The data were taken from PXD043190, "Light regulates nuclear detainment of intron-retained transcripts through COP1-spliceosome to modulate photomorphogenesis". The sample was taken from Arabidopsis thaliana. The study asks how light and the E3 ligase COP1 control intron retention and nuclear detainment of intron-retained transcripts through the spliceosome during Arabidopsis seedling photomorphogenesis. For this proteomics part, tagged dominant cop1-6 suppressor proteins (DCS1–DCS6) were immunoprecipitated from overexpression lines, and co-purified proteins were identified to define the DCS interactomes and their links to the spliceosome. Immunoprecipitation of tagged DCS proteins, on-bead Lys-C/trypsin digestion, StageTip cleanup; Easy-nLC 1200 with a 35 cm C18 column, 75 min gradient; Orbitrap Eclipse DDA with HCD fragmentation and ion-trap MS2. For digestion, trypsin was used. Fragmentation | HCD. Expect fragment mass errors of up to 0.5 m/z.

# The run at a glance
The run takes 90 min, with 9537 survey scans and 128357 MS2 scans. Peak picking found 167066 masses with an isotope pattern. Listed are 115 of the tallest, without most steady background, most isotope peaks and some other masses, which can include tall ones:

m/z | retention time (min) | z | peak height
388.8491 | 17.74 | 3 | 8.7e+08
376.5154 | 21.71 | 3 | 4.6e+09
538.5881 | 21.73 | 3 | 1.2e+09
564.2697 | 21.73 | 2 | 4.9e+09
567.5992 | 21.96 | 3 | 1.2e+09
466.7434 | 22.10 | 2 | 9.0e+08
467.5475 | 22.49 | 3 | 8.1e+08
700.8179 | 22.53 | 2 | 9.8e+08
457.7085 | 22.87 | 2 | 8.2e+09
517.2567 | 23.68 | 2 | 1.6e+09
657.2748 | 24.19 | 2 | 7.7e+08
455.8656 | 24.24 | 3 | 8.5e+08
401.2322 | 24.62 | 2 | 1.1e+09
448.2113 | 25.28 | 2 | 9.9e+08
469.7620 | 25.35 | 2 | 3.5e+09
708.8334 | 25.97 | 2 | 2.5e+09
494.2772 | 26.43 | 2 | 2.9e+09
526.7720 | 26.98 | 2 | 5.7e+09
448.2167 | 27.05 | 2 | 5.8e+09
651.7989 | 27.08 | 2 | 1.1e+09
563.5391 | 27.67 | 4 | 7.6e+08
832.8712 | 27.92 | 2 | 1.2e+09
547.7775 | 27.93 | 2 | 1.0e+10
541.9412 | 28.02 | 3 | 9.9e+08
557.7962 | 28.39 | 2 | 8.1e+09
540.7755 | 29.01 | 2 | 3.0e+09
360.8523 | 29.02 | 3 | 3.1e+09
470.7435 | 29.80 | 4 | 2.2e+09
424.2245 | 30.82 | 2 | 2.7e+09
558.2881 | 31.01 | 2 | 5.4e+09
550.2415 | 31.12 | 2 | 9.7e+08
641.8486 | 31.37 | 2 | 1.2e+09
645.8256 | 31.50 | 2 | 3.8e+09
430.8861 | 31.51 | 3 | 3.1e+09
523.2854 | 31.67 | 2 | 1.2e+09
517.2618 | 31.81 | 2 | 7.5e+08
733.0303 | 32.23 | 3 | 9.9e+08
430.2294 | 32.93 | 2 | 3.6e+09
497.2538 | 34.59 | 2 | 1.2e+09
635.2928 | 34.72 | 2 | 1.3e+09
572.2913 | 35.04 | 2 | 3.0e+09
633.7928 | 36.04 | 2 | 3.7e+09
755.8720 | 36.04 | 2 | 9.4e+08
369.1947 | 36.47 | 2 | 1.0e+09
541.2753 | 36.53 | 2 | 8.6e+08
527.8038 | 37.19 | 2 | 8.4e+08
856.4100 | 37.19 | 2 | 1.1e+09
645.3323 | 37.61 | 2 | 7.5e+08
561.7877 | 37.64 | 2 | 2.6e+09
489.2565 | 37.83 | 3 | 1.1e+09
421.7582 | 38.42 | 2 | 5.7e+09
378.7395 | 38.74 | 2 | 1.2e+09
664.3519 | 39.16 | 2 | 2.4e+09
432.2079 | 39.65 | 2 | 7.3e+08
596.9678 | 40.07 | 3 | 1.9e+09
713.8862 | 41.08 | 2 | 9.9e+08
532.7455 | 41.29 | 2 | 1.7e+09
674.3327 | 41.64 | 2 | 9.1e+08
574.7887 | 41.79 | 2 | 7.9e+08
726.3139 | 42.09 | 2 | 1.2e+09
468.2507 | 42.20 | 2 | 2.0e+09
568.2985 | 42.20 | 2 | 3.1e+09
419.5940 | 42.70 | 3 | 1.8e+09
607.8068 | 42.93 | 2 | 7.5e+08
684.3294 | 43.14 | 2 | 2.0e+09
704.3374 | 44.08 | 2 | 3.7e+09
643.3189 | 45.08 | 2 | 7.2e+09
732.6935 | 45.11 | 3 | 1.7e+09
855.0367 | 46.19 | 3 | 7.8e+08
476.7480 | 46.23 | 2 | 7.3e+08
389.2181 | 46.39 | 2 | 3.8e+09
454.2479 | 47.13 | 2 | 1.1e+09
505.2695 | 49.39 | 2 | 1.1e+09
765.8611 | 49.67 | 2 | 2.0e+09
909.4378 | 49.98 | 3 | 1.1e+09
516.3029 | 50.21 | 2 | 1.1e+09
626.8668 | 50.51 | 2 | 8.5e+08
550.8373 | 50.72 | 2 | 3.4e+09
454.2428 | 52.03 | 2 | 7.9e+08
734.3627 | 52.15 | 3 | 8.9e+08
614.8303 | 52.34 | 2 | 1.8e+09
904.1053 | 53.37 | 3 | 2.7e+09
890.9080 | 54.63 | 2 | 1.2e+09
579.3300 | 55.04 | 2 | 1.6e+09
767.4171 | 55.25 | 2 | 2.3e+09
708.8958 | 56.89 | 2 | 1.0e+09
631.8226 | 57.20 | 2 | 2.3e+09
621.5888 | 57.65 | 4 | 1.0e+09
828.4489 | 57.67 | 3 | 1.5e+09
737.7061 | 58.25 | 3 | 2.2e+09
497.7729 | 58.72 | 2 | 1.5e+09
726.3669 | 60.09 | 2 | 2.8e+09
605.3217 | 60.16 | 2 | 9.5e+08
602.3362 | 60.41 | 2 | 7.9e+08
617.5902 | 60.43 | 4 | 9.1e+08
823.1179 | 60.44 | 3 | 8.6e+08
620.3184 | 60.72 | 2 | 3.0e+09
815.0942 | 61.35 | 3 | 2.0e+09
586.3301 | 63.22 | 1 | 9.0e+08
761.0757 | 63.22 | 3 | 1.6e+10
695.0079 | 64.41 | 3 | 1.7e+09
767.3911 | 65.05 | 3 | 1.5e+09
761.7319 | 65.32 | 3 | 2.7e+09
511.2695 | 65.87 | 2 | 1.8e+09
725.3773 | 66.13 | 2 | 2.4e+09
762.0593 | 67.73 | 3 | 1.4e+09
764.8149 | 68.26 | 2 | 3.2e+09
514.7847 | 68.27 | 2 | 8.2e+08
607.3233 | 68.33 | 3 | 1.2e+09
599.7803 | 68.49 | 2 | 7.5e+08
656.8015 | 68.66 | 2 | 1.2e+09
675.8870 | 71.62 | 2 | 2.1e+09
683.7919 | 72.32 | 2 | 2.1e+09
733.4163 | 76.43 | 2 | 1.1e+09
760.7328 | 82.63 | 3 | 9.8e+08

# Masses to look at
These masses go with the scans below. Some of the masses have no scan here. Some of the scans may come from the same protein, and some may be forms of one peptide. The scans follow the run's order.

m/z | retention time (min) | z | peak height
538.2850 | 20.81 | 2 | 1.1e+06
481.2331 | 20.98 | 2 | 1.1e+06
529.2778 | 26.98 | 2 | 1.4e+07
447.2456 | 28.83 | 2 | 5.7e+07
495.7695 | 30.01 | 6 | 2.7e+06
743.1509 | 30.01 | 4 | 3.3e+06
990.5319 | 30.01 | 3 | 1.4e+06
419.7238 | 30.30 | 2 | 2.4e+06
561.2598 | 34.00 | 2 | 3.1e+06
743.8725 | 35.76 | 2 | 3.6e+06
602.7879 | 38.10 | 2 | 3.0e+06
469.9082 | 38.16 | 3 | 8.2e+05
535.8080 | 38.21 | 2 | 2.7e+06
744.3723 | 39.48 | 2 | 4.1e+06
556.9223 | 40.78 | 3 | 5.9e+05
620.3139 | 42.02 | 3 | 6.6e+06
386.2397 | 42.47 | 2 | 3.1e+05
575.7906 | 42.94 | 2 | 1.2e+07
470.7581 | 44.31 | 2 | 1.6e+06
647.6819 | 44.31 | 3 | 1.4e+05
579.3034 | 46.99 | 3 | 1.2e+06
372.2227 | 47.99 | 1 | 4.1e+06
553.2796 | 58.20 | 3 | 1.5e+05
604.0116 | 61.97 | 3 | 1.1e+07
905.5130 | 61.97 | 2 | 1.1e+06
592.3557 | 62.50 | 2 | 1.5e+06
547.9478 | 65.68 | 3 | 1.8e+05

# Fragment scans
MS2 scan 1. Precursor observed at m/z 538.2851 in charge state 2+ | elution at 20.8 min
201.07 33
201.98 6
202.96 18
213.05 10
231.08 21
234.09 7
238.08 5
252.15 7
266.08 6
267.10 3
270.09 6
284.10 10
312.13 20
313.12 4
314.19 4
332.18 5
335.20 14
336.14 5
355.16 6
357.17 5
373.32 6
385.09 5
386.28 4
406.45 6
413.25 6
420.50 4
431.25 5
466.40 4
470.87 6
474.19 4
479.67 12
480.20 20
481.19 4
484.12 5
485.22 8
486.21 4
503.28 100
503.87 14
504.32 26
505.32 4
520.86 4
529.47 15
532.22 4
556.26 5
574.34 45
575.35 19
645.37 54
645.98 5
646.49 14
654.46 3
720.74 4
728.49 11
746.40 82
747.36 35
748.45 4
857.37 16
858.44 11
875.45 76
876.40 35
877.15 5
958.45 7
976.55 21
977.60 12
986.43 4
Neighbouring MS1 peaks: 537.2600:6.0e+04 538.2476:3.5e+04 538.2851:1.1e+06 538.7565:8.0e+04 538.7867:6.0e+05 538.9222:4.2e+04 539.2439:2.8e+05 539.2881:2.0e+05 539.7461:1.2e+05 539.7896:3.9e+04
Peptide call: VTETAAPATSK [99%]
Identified fragments:
y5: 503.28
y8: 746.40
y9: 875.45
y7: 645.37
y6: 574.34
y9 M+1: 876.40
y8 M+1: 747.36
b2: 201.07
y10: 976.55
b3-H2O: 312.13
y6 M+1: 575.35
y9-H2O: 857.37
precursor-H2O^2: 529.47
y3: 335.20
y10 M+1: 977.60
y8-H2O: 728.49
y5-H2O or b5-NH3: 485.22
y2: 234.09
y10-H2O: 958.45
y5^2: 252.15
b4-H2O: 413.25
b4: 431.25

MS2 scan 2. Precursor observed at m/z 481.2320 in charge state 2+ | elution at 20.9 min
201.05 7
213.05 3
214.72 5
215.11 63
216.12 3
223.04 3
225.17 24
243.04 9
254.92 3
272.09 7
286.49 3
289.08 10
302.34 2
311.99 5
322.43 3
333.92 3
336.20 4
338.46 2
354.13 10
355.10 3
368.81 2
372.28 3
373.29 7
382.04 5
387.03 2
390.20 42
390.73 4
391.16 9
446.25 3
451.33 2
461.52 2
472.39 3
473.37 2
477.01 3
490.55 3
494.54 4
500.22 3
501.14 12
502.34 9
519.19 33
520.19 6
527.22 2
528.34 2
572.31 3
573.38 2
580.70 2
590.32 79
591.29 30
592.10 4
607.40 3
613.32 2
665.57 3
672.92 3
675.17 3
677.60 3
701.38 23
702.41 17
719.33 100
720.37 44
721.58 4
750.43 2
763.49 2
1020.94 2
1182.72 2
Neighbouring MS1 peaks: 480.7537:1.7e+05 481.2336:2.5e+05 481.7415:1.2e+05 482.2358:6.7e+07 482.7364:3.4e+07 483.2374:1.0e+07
Peptide call: EIEAETNR [99%]
Identified fragments:
y6: 719.33
y5: 590.32
a2: 215.11
y6 M+1: 720.37
y3: 390.20
y4: 519.19
y5 M+1: 591.29
b2-H2O: 225.17
y6-H2O: 701.38
y4-H2O: 501.14
y2: 289.08
b3-H2O: 354.13
b2: 243.04
y2-NH3: 272.09
y4 M+1: 520.19

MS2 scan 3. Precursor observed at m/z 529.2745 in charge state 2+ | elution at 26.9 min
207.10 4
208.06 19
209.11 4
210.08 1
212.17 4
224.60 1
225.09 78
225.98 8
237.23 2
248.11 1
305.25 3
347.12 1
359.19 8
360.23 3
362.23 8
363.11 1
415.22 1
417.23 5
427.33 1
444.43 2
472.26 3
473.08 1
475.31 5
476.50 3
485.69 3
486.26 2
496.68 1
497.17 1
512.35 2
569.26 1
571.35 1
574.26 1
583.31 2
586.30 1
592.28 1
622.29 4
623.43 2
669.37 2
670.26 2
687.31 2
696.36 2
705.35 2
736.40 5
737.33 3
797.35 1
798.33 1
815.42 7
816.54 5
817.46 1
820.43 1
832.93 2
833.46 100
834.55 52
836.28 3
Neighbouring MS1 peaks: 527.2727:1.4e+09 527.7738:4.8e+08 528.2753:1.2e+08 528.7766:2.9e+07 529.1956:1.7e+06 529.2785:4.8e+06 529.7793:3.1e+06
Peptide call: SHPNFIGGTK [99%]
Identified fragments:
y8: 833.46
b2: 225.09
y8 M+1: 834.55
b2-NH3: 208.06
y4: 362.23
y8-H2O: 815.42
y5: 475.31
y8^2: 417.23
b2-H2O: 207.10
y6: 622.29
y9^2: 485.69
y3: 305.25
y6 M+1: 623.43
y4 M+1: 363.11

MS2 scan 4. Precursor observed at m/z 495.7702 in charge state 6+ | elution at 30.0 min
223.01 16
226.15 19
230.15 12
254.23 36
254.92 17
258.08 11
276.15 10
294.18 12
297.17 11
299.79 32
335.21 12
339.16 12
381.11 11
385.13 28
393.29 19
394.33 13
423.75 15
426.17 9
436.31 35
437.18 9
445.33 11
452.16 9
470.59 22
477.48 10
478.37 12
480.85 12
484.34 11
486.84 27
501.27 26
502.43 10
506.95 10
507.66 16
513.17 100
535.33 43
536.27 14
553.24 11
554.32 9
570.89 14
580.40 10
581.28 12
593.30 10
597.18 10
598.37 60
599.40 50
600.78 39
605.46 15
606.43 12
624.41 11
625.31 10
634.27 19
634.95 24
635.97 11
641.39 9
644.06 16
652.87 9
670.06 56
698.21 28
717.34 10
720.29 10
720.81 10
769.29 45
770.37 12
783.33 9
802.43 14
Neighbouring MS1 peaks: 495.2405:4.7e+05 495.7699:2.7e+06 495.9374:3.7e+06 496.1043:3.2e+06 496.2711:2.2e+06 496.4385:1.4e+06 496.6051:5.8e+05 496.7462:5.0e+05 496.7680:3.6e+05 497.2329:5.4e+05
Peptide call: EVKPVPTKPVTQEPTAPKEDEAPPKEK [99%]
Identified fragments:
y14^3: 513.17
y5: 598.37
y12^2: 670.06
y14^2: 769.29
b5-H2O: 535.33
b17^3: 600.78
b4-H2O: 436.31
y5^2: 299.79
y4: 501.27
b5-H2O M+1: 536.27
b3-H2O: 339.16
b5: 553.24
y13^2: 720.29
y4 M+1: 502.43
y2: 276.15
b13^2: 717.34
b4-H2O M+1: 437.18

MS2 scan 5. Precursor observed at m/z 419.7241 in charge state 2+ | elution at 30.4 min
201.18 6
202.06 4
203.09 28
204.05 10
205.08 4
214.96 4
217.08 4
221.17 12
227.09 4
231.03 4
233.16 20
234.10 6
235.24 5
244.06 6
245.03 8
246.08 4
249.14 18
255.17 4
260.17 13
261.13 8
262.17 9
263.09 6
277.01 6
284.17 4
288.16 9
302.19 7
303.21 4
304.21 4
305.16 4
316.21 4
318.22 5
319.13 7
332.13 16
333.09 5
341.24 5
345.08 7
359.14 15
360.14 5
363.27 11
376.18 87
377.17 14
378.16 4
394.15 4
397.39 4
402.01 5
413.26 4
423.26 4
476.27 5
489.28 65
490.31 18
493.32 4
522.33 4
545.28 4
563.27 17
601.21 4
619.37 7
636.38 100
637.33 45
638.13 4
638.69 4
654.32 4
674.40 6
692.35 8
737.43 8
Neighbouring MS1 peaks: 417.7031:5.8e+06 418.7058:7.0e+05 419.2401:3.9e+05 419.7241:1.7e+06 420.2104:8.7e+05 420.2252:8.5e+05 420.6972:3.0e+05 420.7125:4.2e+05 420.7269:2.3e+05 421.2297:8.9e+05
Peptide call: TTFIGGSR [99%]
Identified fragments:
y6: 636.38
y4: 376.18
y5: 489.28
y6 M+1: 637.33
b2: 203.09
y5 M+1: 490.31
b3-H2O: 332.13
y4-NH3: 359.14
y4 M+1: 377.17
y2: 262.17
y2-NH3 or y5^2: 245.03
y7: 737.43
y3: 319.13
y3-NH3: 302.19
y6-NH3: 619.37
y4-NH3 M+1: 360.14

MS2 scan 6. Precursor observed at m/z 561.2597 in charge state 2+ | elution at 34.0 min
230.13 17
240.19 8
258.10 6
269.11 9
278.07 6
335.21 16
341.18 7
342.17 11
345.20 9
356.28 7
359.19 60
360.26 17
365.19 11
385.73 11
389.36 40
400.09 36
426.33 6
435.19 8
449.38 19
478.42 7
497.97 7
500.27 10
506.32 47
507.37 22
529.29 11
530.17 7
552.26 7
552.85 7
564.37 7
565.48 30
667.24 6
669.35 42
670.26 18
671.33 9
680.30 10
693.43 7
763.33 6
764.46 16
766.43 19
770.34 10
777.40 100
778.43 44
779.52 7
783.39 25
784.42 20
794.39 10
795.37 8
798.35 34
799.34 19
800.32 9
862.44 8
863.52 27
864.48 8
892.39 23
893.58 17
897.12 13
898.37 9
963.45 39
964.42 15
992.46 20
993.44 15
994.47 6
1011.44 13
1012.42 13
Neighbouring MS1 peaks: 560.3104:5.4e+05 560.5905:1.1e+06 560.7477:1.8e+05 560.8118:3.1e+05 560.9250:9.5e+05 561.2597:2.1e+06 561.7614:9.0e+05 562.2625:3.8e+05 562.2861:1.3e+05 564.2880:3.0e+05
Peptide call: SAADPDSLSMK [99%]
Identified fragments:
y7: 777.40
y7 M+1: 778.43
y7^2: 389.36
y9: 963.45
y8: 892.39
b3: 230.13
y8 M+1: 893.58
y9 M+1: 964.42
y3: 365.19
y6: 680.30
b4: 345.20
precursor-H2O^2: 552.26
y4: 478.42
y2: 278.07

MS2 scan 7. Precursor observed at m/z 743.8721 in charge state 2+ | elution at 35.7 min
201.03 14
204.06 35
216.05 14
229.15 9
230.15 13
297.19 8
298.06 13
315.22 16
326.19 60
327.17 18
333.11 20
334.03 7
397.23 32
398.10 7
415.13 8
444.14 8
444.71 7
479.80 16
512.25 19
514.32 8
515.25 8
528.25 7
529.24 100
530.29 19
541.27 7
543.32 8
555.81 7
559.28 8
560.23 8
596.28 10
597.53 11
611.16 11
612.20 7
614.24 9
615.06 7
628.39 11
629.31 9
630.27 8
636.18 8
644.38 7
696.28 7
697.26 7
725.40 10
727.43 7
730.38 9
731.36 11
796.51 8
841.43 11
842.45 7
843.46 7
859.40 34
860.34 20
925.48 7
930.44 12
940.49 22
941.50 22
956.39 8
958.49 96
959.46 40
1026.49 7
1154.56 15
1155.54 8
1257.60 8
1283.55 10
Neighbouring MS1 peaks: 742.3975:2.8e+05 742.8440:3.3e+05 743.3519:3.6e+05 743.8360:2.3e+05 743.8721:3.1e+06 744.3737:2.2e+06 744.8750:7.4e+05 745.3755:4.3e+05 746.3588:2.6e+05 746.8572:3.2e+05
Peptide call: SKEVDATQVPVEAN [99%]
Identified fragments:
y5: 529.24
b9: 958.49
b9 M+1: 959.46
y2: 204.06
b8: 859.40
b9-H2O: 940.49
b8 M+1: 860.34
y3: 333.11
y5 M+1: 530.29
y5-NH3: 512.25
b9^2: 479.80
b11: 1154.56
b2: 216.05
a9: 930.44
b8-H2O: 841.43
b7: 731.36
y6: 628.39
b12: 1283.55
y4-NH3: 415.13
b11 M+1: 1155.54
b6: 630.27
b5: 559.28
b4: 444.14
y10-NH3: 1026.49
b10^2: 528.25
b5-H2O: 541.27

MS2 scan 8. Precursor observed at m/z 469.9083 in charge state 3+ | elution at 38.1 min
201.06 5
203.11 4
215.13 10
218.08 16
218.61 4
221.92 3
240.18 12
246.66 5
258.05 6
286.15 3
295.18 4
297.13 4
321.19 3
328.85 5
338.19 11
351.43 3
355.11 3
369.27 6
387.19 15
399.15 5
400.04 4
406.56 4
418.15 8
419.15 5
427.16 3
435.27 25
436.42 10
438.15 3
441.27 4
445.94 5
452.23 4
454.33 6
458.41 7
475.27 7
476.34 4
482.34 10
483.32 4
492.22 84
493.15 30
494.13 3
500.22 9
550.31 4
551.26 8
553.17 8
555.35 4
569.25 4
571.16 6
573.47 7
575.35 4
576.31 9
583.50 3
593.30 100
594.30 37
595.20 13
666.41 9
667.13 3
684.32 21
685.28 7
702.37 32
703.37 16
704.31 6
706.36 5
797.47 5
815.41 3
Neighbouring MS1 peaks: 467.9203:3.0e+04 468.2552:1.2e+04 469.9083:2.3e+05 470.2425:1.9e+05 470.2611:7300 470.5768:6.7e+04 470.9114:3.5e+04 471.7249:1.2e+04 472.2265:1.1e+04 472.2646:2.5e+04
Peptide call: EKEISDITGPYR [99%]
Identified fragments:
y5: 593.30
y4: 492.22
y5 M+1: 594.30
b6: 702.37
y4 M+1: 493.15
y3: 435.27
b6-H2O: 684.32
y3^2: 218.08
b6 M+1: 703.37
b3: 387.19
b2-H2O: 240.18
y2: 338.19
b4-H2O: 482.34
b4: 500.22
y4-NH3: 475.27
b2: 258.05
y6: 706.36
b5-H2O: 569.25
b7: 815.41
y2-NH3: 321.19

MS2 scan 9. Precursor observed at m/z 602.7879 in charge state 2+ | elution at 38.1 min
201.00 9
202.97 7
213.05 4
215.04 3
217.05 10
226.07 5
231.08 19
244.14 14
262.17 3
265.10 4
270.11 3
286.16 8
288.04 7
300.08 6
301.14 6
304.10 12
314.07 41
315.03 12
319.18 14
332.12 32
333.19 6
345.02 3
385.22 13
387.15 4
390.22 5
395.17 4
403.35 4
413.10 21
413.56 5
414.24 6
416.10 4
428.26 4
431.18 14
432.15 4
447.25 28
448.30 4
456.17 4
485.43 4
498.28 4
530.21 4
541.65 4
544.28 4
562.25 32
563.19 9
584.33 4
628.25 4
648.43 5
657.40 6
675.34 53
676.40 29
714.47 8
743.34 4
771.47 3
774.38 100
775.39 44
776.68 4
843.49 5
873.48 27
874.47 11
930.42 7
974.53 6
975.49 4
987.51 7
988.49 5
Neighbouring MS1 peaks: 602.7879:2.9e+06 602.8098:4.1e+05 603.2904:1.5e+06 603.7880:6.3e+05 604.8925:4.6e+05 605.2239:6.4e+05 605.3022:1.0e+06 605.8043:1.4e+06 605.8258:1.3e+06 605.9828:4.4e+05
Peptide call: DDTVVLDGAGDK [99%]
Identified fragments:
y8: 774.38
y7: 675.34
y8 M+1: 775.39
b3-H2O: 314.07
y6: 562.25
b3: 332.12
y7 M+1: 676.40
y5: 447.25
y9: 873.48
b4-H2O: 413.10
b2: 231.08
b4: 431.18
y3: 319.18
y2-H2O: 244.14
a3: 304.10
y9 M+1: 874.47
y6 M+1: 563.19
y3-H2O: 301.14
y10: 974.53
y7-H2O: 657.40
y4: 390.22
b2-H2O: 213.05
y5 M+1: 448.30
b4 M+1: 432.15
y10 M+1: 975.49
b5: 530.21
y6-H2O: 544.28
y2: 262.17

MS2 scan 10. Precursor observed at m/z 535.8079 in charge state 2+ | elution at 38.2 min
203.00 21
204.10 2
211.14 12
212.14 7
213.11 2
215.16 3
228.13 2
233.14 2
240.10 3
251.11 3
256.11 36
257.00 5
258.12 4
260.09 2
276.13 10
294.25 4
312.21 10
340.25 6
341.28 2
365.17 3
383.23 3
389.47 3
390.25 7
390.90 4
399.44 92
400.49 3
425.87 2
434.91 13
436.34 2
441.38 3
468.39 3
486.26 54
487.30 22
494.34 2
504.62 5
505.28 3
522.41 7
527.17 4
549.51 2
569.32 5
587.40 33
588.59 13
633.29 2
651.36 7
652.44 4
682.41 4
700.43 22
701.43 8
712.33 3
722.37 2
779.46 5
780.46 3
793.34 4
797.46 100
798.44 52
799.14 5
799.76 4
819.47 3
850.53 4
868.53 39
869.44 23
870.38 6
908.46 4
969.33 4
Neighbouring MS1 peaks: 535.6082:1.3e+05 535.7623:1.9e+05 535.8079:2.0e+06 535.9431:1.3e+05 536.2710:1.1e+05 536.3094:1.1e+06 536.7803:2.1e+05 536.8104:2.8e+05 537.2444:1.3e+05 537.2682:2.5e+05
Peptide call: TTAPLTPIEK [99%]
Identified fragments:
y7: 797.46
y7^2: 399.44
y4: 486.26
y7 M+1: 798.44
y8: 868.53
b3-H2O: 256.11
y5: 587.40
y8 M+1: 869.44
y4 M+1: 487.30
y6: 700.43
b2: 203.00
y8^2: 434.91
y5 M+1: 588.59
y2: 276.13
y6 M+1: 701.43
y5-H2O: 569.32
y7-H2O: 779.46
y8-H2O: 850.53

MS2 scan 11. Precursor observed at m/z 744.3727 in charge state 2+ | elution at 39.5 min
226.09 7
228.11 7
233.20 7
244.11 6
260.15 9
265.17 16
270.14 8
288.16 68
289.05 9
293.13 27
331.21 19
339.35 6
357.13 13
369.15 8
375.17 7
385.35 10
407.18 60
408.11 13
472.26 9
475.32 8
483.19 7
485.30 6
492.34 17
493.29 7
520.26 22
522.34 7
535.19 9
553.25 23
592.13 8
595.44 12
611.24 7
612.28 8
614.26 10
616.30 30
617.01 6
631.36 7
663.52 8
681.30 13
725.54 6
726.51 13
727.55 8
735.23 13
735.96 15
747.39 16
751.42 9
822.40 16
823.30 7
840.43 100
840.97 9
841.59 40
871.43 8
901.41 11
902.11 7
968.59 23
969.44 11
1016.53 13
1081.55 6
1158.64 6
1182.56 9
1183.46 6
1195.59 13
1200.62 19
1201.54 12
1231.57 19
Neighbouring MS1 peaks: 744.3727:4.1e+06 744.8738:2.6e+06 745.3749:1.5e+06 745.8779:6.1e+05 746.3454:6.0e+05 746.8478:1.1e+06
Peptide call: YENLKPPSSPSPTA [99%]
Identified fragments:
y9: 840.43
y3: 288.16
b3: 407.18
b2: 293.13
y10: 968.59
b4: 520.26
b11: 1200.62
a4: 492.34
a2: 265.17
y9-H2O: 822.40
b3 M+1: 408.11
y12: 1195.59
precursor-H2O^2: 735.23
y4-H2O: 357.13
b9: 1016.53
b11 M+1: 1201.54
y10 M+1: 969.44
b11-H2O: 1182.56
y5: 472.26
y3-H2O: 270.14
b5-NH3: 631.36
y9-H2O M+1: 823.30
y4: 375.17
b11-H2O M+1: 1183.46
y11: 1081.55

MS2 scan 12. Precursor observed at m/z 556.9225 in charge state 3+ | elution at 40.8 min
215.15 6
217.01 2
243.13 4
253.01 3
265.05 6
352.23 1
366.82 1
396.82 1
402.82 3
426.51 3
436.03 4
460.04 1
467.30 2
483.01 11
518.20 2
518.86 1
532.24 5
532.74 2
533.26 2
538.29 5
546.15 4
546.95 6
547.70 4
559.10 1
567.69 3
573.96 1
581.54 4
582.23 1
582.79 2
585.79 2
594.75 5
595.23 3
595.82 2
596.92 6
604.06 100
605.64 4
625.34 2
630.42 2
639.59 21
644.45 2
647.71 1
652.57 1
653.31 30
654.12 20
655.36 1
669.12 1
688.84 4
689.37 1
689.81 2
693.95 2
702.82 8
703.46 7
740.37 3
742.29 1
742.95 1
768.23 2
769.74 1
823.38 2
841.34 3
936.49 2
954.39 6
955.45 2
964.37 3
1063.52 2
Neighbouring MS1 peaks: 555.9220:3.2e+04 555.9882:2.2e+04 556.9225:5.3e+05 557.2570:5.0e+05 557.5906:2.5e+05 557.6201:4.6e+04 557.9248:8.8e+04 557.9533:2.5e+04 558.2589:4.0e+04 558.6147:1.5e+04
Peptide call: IETGHSDTIHDVVMD [99%]
Identified fragments:
b11^2: 604.06
b12^2: 653.31
b13^2: 702.82
a2: 215.15
y2: 265.05
b9: 954.39
b11-H2O^2: 594.75
b5: 538.29
b2: 243.13
b10^2: 546.15
b8: 841.34
b7: 740.37
b9 M+1: 955.45
b13-H2O^2: 693.95

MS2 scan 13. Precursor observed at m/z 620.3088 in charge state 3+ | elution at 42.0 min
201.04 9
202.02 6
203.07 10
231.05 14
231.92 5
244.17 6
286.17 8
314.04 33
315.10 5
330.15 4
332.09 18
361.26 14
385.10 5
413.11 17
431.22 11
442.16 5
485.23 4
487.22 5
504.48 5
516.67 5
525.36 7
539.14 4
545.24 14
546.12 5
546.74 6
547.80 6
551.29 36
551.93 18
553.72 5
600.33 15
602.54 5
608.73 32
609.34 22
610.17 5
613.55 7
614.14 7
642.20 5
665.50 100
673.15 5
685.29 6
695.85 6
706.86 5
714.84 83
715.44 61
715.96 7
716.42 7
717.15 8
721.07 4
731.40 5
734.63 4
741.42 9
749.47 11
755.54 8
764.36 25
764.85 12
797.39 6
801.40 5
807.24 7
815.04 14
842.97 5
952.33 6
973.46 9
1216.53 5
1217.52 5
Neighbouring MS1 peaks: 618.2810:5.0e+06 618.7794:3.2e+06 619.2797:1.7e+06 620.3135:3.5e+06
Against scan 9, the neutral mass is about 654.34 Da heavier. Recurring here: scan 9's b2, b3 and b4. Shifted by that mass: that scan's y3 to 973.46 (y9 here), y6 to 1216.53 (y12 here).
Peptide call: DDTVVLDGAGDKQAIGER [99%]
Identified fragments:
y13^2: 665.50
y14^2: 714.84
y11^2: 551.29
b3-H2O: 314.04
y12^2: 608.73
y15^2: 764.36
b3: 332.09
b4-H2O: 413.11
y3: 361.26
y16^2: 815.04
y5: 545.24
b2: 231.05
b4: 431.22
a2: 203.07
y9: 973.46
y2-H2O: 286.17
b8-H2O: 797.39
y12: 1216.53
y9^2: 487.22
y7: 801.40
b17^2: 842.97
y5 M+1: 546.12

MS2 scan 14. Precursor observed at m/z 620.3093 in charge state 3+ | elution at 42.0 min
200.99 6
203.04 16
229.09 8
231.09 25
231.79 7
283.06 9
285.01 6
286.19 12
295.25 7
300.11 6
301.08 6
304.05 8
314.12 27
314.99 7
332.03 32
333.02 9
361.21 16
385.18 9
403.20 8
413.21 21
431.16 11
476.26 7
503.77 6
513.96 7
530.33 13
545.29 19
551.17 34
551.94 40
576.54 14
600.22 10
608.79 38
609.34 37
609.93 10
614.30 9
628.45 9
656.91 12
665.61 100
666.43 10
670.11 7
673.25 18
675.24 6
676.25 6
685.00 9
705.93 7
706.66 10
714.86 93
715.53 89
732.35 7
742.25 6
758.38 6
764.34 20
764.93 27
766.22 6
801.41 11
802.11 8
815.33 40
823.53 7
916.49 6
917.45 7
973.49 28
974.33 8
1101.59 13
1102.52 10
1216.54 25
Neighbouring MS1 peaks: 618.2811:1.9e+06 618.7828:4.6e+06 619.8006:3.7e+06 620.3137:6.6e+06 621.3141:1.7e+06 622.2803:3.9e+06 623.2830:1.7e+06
Same precursor as scan 13 and at about the same time. Shared peaks include scan 13's y7, y9, y11^2, y12, y12^2, y13^2, y14^2 and y15^2.
Peptide call: DDTVVLDGAGDKQAIGER [99%]
Identified fragments:
y13^2: 665.61
y14^2: 714.86
b8: 815.33
y12^2: 608.79
y11^2: 551.17
b3: 332.03
y9: 973.49
b3-H2O: 314.12
y12: 1216.54
b2: 231.09
b4-H2O: 413.21
y15^2: 764.34
y5: 545.29
y6: 673.25
a2: 203.04
y3: 361.21
b5: 530.33
y11: 1101.59
y2-H2O: 286.19
b4: 431.16
y7: 801.41
y11 M+1: 1102.52
precursor-H2O^3: 614.30
a4: 403.20
y9 M+1: 974.33
y14-H2O^2: 705.93
y8: 916.49
b7: 758.38

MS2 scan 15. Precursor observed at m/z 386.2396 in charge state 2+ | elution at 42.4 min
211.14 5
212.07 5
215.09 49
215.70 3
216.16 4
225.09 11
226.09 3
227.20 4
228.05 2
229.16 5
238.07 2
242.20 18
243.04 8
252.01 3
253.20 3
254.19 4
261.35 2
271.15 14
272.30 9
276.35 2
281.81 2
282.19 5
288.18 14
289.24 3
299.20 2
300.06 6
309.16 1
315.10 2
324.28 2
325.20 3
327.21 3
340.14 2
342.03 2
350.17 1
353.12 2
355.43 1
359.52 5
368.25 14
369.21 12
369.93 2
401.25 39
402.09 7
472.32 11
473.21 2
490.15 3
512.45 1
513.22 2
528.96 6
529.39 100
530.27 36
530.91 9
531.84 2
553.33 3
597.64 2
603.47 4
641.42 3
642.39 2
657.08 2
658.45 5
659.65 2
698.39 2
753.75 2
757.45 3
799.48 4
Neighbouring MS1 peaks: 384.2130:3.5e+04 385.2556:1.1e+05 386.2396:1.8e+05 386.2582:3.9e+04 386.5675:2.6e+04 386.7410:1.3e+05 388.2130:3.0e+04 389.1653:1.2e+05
Peptide call: EIGALLR [65%] or EIGALIR [30%]
Identified fragments, taking the likeliest candidate:
y5: 529.39
a2: 215.09
y3: 401.25
y5 M+1: 530.27
y2: 288.18
y2-NH3: 271.15
b2-H2O: 225.09
y4: 472.32
y3 M+1: 402.09
b3: 300.06
b3-H2O: 282.19
b4-H2O: 353.12
y4 M+1: 473.21

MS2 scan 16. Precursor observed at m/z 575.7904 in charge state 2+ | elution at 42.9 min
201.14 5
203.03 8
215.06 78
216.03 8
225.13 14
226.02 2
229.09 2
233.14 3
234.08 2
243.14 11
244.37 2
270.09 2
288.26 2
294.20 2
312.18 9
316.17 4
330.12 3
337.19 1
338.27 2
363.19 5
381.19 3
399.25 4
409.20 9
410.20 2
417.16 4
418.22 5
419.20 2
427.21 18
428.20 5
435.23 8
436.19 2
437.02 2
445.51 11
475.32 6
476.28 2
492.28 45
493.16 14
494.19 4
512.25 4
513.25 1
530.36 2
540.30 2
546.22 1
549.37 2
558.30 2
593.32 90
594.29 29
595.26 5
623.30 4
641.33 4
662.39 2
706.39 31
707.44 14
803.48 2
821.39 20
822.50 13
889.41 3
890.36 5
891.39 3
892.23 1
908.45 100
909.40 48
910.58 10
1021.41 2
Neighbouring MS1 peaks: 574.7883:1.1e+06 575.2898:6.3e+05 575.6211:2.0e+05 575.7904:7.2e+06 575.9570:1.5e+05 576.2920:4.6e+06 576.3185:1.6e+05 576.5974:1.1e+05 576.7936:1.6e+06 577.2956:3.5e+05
Compared with scan 8, the neutral mass is about 257.14 Da lighter. Shared peaks include that scan's y3, y4, y5 and y6. Shifted by that mass: scan 8's b4 to 243.14 (b2 here), b7 to 558.30 (b5 here).
Peptide call: EISDITGPYR [99%]
Identified fragments:
y8: 908.45
y5: 593.32
a2: 215.06
y8 M+1: 909.40
y4: 492.28
y6: 706.39
y5 M+1: 594.29
y7: 821.39
b4-H2O: 427.21
b2-H2O: 225.13
y6 M+1: 707.44
y4 M+1: 493.16
y7 M+1: 822.50
b2: 243.14
b3-H2O: 312.18
y3: 435.23
y4-NH3: 475.32
y8-H2O: 890.36
y3-NH3: 418.22
b6-H2O: 641.33
b3: 330.12
b5: 558.30
y3 M+1: 436.19
b5-H2O: 540.30
y4-NH3 M+1: 476.28
y3-NH3 M+1: 419.20

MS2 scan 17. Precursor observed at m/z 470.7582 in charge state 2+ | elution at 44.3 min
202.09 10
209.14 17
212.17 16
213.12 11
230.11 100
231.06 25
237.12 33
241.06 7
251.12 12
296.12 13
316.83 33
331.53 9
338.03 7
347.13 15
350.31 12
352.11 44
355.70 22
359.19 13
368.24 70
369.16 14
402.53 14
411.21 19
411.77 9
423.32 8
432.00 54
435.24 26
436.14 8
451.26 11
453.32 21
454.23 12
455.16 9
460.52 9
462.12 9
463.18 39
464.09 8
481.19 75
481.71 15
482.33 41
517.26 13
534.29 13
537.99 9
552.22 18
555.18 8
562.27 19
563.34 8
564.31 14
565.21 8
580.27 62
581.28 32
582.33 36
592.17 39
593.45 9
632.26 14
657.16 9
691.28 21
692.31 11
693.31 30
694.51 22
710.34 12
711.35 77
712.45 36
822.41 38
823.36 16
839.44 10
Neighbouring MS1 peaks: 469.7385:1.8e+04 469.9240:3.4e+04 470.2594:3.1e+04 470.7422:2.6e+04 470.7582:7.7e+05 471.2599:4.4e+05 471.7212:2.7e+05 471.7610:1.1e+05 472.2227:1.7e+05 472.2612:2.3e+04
Peptide call: TQETLHVL [99%]
Identified fragments:
b2: 230.11
y6: 711.35
y4: 481.19
y3: 368.24
y6 M+1: 712.45
y5: 582.33
b2-H2O: 212.17
y5-H2O: 564.31
y3 M+1: 369.16
b3: 359.19
b6: 710.34
y7: 839.44
a2: 202.09
b5-H2O: 555.18
y4^2: 241.06

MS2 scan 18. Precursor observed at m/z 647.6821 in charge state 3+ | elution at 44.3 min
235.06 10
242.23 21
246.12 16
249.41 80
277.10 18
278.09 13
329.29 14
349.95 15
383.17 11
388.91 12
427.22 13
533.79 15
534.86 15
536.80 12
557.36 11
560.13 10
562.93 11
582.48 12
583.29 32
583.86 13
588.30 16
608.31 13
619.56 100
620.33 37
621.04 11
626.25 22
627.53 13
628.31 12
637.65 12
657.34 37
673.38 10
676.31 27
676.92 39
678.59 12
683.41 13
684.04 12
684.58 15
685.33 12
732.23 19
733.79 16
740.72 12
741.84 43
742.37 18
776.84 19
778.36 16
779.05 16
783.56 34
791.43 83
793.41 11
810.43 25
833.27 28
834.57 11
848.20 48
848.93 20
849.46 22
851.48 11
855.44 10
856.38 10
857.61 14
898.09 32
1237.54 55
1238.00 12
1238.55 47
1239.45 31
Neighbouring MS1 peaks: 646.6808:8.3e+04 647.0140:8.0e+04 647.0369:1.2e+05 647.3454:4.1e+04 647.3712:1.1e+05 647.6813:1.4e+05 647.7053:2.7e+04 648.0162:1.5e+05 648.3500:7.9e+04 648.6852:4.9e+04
Peptide call: IYADLKPPTSPTPASTGPK [70%]
Identified fragments:
y13^2: 619.56
y13: 1237.54
y7: 657.34
b18^2: 898.09
b11-H2O^2: 583.29
y17^2: 833.27
a6: 676.31
b17^2: 849.46
b2: 277.10
y7^2: 329.29
y14^2: 683.41
y9: 855.44
y6: 560.13

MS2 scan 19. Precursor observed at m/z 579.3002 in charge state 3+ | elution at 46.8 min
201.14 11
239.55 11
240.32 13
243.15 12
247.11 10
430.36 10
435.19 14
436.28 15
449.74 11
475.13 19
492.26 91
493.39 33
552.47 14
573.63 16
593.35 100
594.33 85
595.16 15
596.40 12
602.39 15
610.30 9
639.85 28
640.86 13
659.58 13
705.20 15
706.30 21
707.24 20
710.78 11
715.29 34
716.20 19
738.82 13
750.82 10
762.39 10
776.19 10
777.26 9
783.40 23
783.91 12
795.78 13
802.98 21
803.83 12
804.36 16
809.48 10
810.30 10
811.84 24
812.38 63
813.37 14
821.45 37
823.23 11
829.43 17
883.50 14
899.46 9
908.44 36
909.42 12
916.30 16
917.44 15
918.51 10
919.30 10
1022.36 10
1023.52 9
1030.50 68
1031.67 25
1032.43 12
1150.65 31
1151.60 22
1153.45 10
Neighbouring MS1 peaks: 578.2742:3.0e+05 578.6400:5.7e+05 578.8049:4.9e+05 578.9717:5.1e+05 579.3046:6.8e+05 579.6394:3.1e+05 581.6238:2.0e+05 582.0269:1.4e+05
Compared with scan 8, the neutral mass is about 328.18 Da heavier. The peaks in common include scan 8's y3, y4, y5 and y6. Moved by the same mass: scan 8's b3 to 715.29 (b7 here), b6 to 1030.50 (b10 here).
Peptide call: IGASEKEISDITGPYR [99%]
Identified fragments:
y5: 593.35
y4: 492.26
b10: 1030.50
y15^2: 812.38
y7: 821.45
y8: 908.44
b7: 715.29
y4 M+1: 493.39
y10: 1150.65
y11^2: 639.85
b10 M+1: 1031.67
y14^2: 783.40
y10 M+1: 1151.60
y6: 706.30
b7 M+1: 716.20
precursor-H2O^3: 573.63
y7-NH3: 804.36
y3: 435.19
y8 M+1: 909.42

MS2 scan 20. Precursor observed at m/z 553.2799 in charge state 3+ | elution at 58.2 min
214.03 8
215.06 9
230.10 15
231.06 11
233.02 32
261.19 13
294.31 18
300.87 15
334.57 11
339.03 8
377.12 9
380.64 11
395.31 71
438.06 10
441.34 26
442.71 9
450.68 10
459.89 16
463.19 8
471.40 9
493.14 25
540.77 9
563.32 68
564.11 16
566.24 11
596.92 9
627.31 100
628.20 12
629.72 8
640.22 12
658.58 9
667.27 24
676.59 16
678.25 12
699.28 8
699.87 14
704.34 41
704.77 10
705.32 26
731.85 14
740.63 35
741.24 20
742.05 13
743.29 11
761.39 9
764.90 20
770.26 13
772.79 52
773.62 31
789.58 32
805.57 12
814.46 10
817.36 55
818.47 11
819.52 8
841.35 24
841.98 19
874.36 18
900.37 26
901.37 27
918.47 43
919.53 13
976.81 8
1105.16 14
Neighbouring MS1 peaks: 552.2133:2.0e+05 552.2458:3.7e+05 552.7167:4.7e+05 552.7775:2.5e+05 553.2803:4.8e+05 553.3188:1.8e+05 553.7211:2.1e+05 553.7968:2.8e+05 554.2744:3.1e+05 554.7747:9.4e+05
Peptide call: IFDRDGLTLGEFM(ox)K [99%]
Identified fragments:
y5: 627.31
b7: 817.36
y13^2: 772.79
b8: 918.47
b6: 704.34
y6: 740.63
a2: 233.02
y3: 441.34
y7: 841.35
y2: 294.31
b8^2: 459.89
b2: 261.19
b8 M+1: 919.53
y5 M+1: 628.20
b7 M+1: 818.47
y12^2: 699.28

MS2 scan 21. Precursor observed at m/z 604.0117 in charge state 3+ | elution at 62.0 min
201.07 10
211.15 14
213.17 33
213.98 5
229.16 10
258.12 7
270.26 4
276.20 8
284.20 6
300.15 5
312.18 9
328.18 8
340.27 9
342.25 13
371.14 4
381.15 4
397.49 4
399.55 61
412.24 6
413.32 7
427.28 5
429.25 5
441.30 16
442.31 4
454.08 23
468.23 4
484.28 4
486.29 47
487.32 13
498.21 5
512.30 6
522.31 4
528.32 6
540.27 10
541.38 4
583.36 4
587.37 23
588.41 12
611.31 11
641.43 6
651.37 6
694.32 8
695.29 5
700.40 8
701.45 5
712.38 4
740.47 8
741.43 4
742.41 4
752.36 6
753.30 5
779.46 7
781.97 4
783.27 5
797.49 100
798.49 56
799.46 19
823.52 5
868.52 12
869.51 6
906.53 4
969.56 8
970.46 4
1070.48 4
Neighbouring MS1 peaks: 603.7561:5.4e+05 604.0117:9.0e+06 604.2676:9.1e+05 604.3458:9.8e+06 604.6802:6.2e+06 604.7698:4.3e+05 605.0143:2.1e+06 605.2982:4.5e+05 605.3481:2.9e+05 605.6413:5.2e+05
Against scan 10, the neutral mass is about 739.41 Da heavier. The peaks in common include scan 10's y2, y4, y5, y6, y7, y7^2 and y8.
Peptide call: IVEVVAETTAPLTPIEK [99%]
Identified fragments:
y7: 797.49
y7^2: 399.55
y7 M+1: 798.49
y4: 486.29
b2: 213.17
y5: 587.37
b4: 441.30
b3: 342.25
y4 M+1: 487.32
y8: 868.52
b6: 611.31
b5: 540.27
b7: 740.47
y6: 700.40
y2: 276.20
y9: 969.56
y2-H2O: 258.12
y7-H2O: 779.46
y8 M+1: 869.51
b5 M+1: 541.38
b5-H2O: 522.31
y9 M+1: 970.46
b4 M+1: 442.31
a6: 583.36
b7 M+1: 741.43

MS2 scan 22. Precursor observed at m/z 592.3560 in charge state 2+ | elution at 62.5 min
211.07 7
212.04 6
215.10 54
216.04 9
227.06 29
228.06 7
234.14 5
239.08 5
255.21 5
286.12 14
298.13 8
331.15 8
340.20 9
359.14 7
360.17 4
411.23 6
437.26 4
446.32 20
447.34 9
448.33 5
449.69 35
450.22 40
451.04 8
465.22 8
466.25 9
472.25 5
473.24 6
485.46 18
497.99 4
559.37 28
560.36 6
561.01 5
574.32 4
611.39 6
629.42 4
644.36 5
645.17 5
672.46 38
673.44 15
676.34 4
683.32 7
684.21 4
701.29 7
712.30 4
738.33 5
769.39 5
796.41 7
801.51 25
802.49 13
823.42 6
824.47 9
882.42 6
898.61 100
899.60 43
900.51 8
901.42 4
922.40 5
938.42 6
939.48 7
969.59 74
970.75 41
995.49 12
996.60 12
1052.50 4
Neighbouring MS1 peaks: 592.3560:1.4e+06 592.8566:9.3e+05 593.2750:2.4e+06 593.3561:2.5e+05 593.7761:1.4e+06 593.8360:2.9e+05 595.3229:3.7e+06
Peptide call: TIAPELISAIR [99%]
Identified fragments:
y8: 898.61
y9: 969.59
b2: 215.10
y8 M+1: 899.60
y9 M+1: 970.75
y8^2: 450.22
y6: 672.46
y5: 559.37
y7: 801.51
y4: 446.32
y9^2: 485.46
y6 M+1: 673.44
b3: 286.12
y7 M+1: 802.49
y3: 359.14
y5 M+1: 560.36
b7: 738.33

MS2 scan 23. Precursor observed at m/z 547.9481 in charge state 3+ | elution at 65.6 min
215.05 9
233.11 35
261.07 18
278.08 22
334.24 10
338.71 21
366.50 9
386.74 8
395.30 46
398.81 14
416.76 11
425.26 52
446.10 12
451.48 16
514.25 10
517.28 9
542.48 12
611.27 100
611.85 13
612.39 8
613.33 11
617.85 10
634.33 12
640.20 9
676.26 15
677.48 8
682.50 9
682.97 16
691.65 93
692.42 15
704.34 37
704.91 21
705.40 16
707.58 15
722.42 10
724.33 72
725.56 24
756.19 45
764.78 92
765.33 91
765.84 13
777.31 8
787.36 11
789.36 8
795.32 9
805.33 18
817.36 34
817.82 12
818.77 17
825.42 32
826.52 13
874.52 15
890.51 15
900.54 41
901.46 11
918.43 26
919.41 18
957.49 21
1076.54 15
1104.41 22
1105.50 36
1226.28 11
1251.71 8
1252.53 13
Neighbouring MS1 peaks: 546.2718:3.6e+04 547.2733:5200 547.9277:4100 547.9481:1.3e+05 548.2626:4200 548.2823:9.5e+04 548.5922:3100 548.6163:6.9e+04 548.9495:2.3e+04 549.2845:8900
Compared with scan 20, this peptide measures about 16.00 Da lighter. The peaks in common include scan 20's b6, b7 and b8. Moved by the same mass: scan 20's y2 to 278.08, y3 to 425.26, y5 to 611.27, y6 to 724.33, y7 to 825.42.
Peptide call: IFDRDGLTLGEFMK [99%]
Identified fragments:
y5: 611.27
y12^2: 691.65
y13^2: 764.78
y6: 724.33
y3: 425.26
b6: 704.34
a2: 233.11
b7: 817.36
y7: 825.42
b8: 918.43
y2: 278.08
b8 M+1: 919.41
b2 or y2-NH3: 261.07
b12^2: 682.97
a6: 676.26
y7 M+1: 826.52
b4-H2O: 514.25

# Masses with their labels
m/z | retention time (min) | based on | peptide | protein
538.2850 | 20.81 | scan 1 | VTETAAPATSK | TIC62
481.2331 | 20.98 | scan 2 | EIEAETNR | DRP3A (or a close relative)
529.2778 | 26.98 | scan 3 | SHPNFIGGTK | DRP3A (or a close relative)
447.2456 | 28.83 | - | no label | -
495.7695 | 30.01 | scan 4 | EVKPVPTKPVTQEPTAPKEDEAPPKEK | TIC62
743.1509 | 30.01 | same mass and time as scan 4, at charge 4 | EVKPVPTKPVTQEPTAPKEDEAPPKEK | TIC62
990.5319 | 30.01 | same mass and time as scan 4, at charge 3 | EVKPVPTKPVTQEPTAPKEDEAPPKEK | TIC62
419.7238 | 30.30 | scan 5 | TTFIGGSR | PPOX2
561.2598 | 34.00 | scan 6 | SAADPDSLSMK | PPOX2
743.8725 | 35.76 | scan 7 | SKEVDATQVPVEAN | TIC62
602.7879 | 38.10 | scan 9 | DDTVVLDGAGDK | At2g33210
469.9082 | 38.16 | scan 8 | EKEISDITGPYR | TIC62
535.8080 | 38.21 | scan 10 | TTAPLTPIEK | TIC62
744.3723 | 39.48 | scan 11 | YENLKPPSSPSPTA | TIC62
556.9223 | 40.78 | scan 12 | IETGHSDTIHDVVMD | SEC13A
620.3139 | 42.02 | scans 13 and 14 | DDTVVLDGAGDKQAIGER | At2g33210
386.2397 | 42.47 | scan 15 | EIGALLR (I or L uncertain) | MRL1 (or a close relative)
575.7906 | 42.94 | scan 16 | EISDITGPYR | TIC62
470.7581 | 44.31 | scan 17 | TQETLHVL | DRP3A
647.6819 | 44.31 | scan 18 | IYADLKPPTSPTPASTGPK (uncertain) | TIC62, if the peptide is right
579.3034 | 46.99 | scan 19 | IGASEKEISDITGPYR | TIC62
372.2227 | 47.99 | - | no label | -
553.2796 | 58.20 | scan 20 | IFDRDGLTLGEFM(ox)K | Uncharacterized protein (A0A178W283)
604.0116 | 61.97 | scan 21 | IVEVVAETTAPLTPIEK | TIC62
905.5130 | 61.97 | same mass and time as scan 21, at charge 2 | IVEVVAETTAPLTPIEK | TIC62
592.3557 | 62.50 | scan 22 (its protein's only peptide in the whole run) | TIAPELISAIR | RPP5 (rests on one peptide)
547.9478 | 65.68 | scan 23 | IFDRDGLTLGEFMK | Uncharacterized protein (A0A178W283)

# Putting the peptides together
- Scans 1, 4, 7, 8, 10, 11, 16, 19 and 21: 9 peptides of Protein TIC 62, chloroplastic (TIC62, Q8H0U5). These scans cover residues 170-185, 305-321, 344-370, 405-418, 451-464 and 519-529 of its 641 residues. Scan 18 may belong here too.
- Scans 2, 3 and 17: 3 peptides of Dynamin-related protein 3A (DRP3A, Q8S944). These scans cover residues 136-143, 525-534 and 739-746 of its 808 residues. 2 of the peptides could also come from a close relative.
- Scans 5 and 6: 2 peptides of Protoporphyrinogen oxidase 2, chloroplastic/mitochondrial (PPOX2, Q8S9J1). These scans cover residues 181-191 and 392-399 of its 508 residues.
- Scans 9, 13 and 14: 2 peptides of Chaperonin CPN60-like 1, mitochondrial (At2g33210, Q8L7B5). These scans cover residues 359-376 of its 585 residues.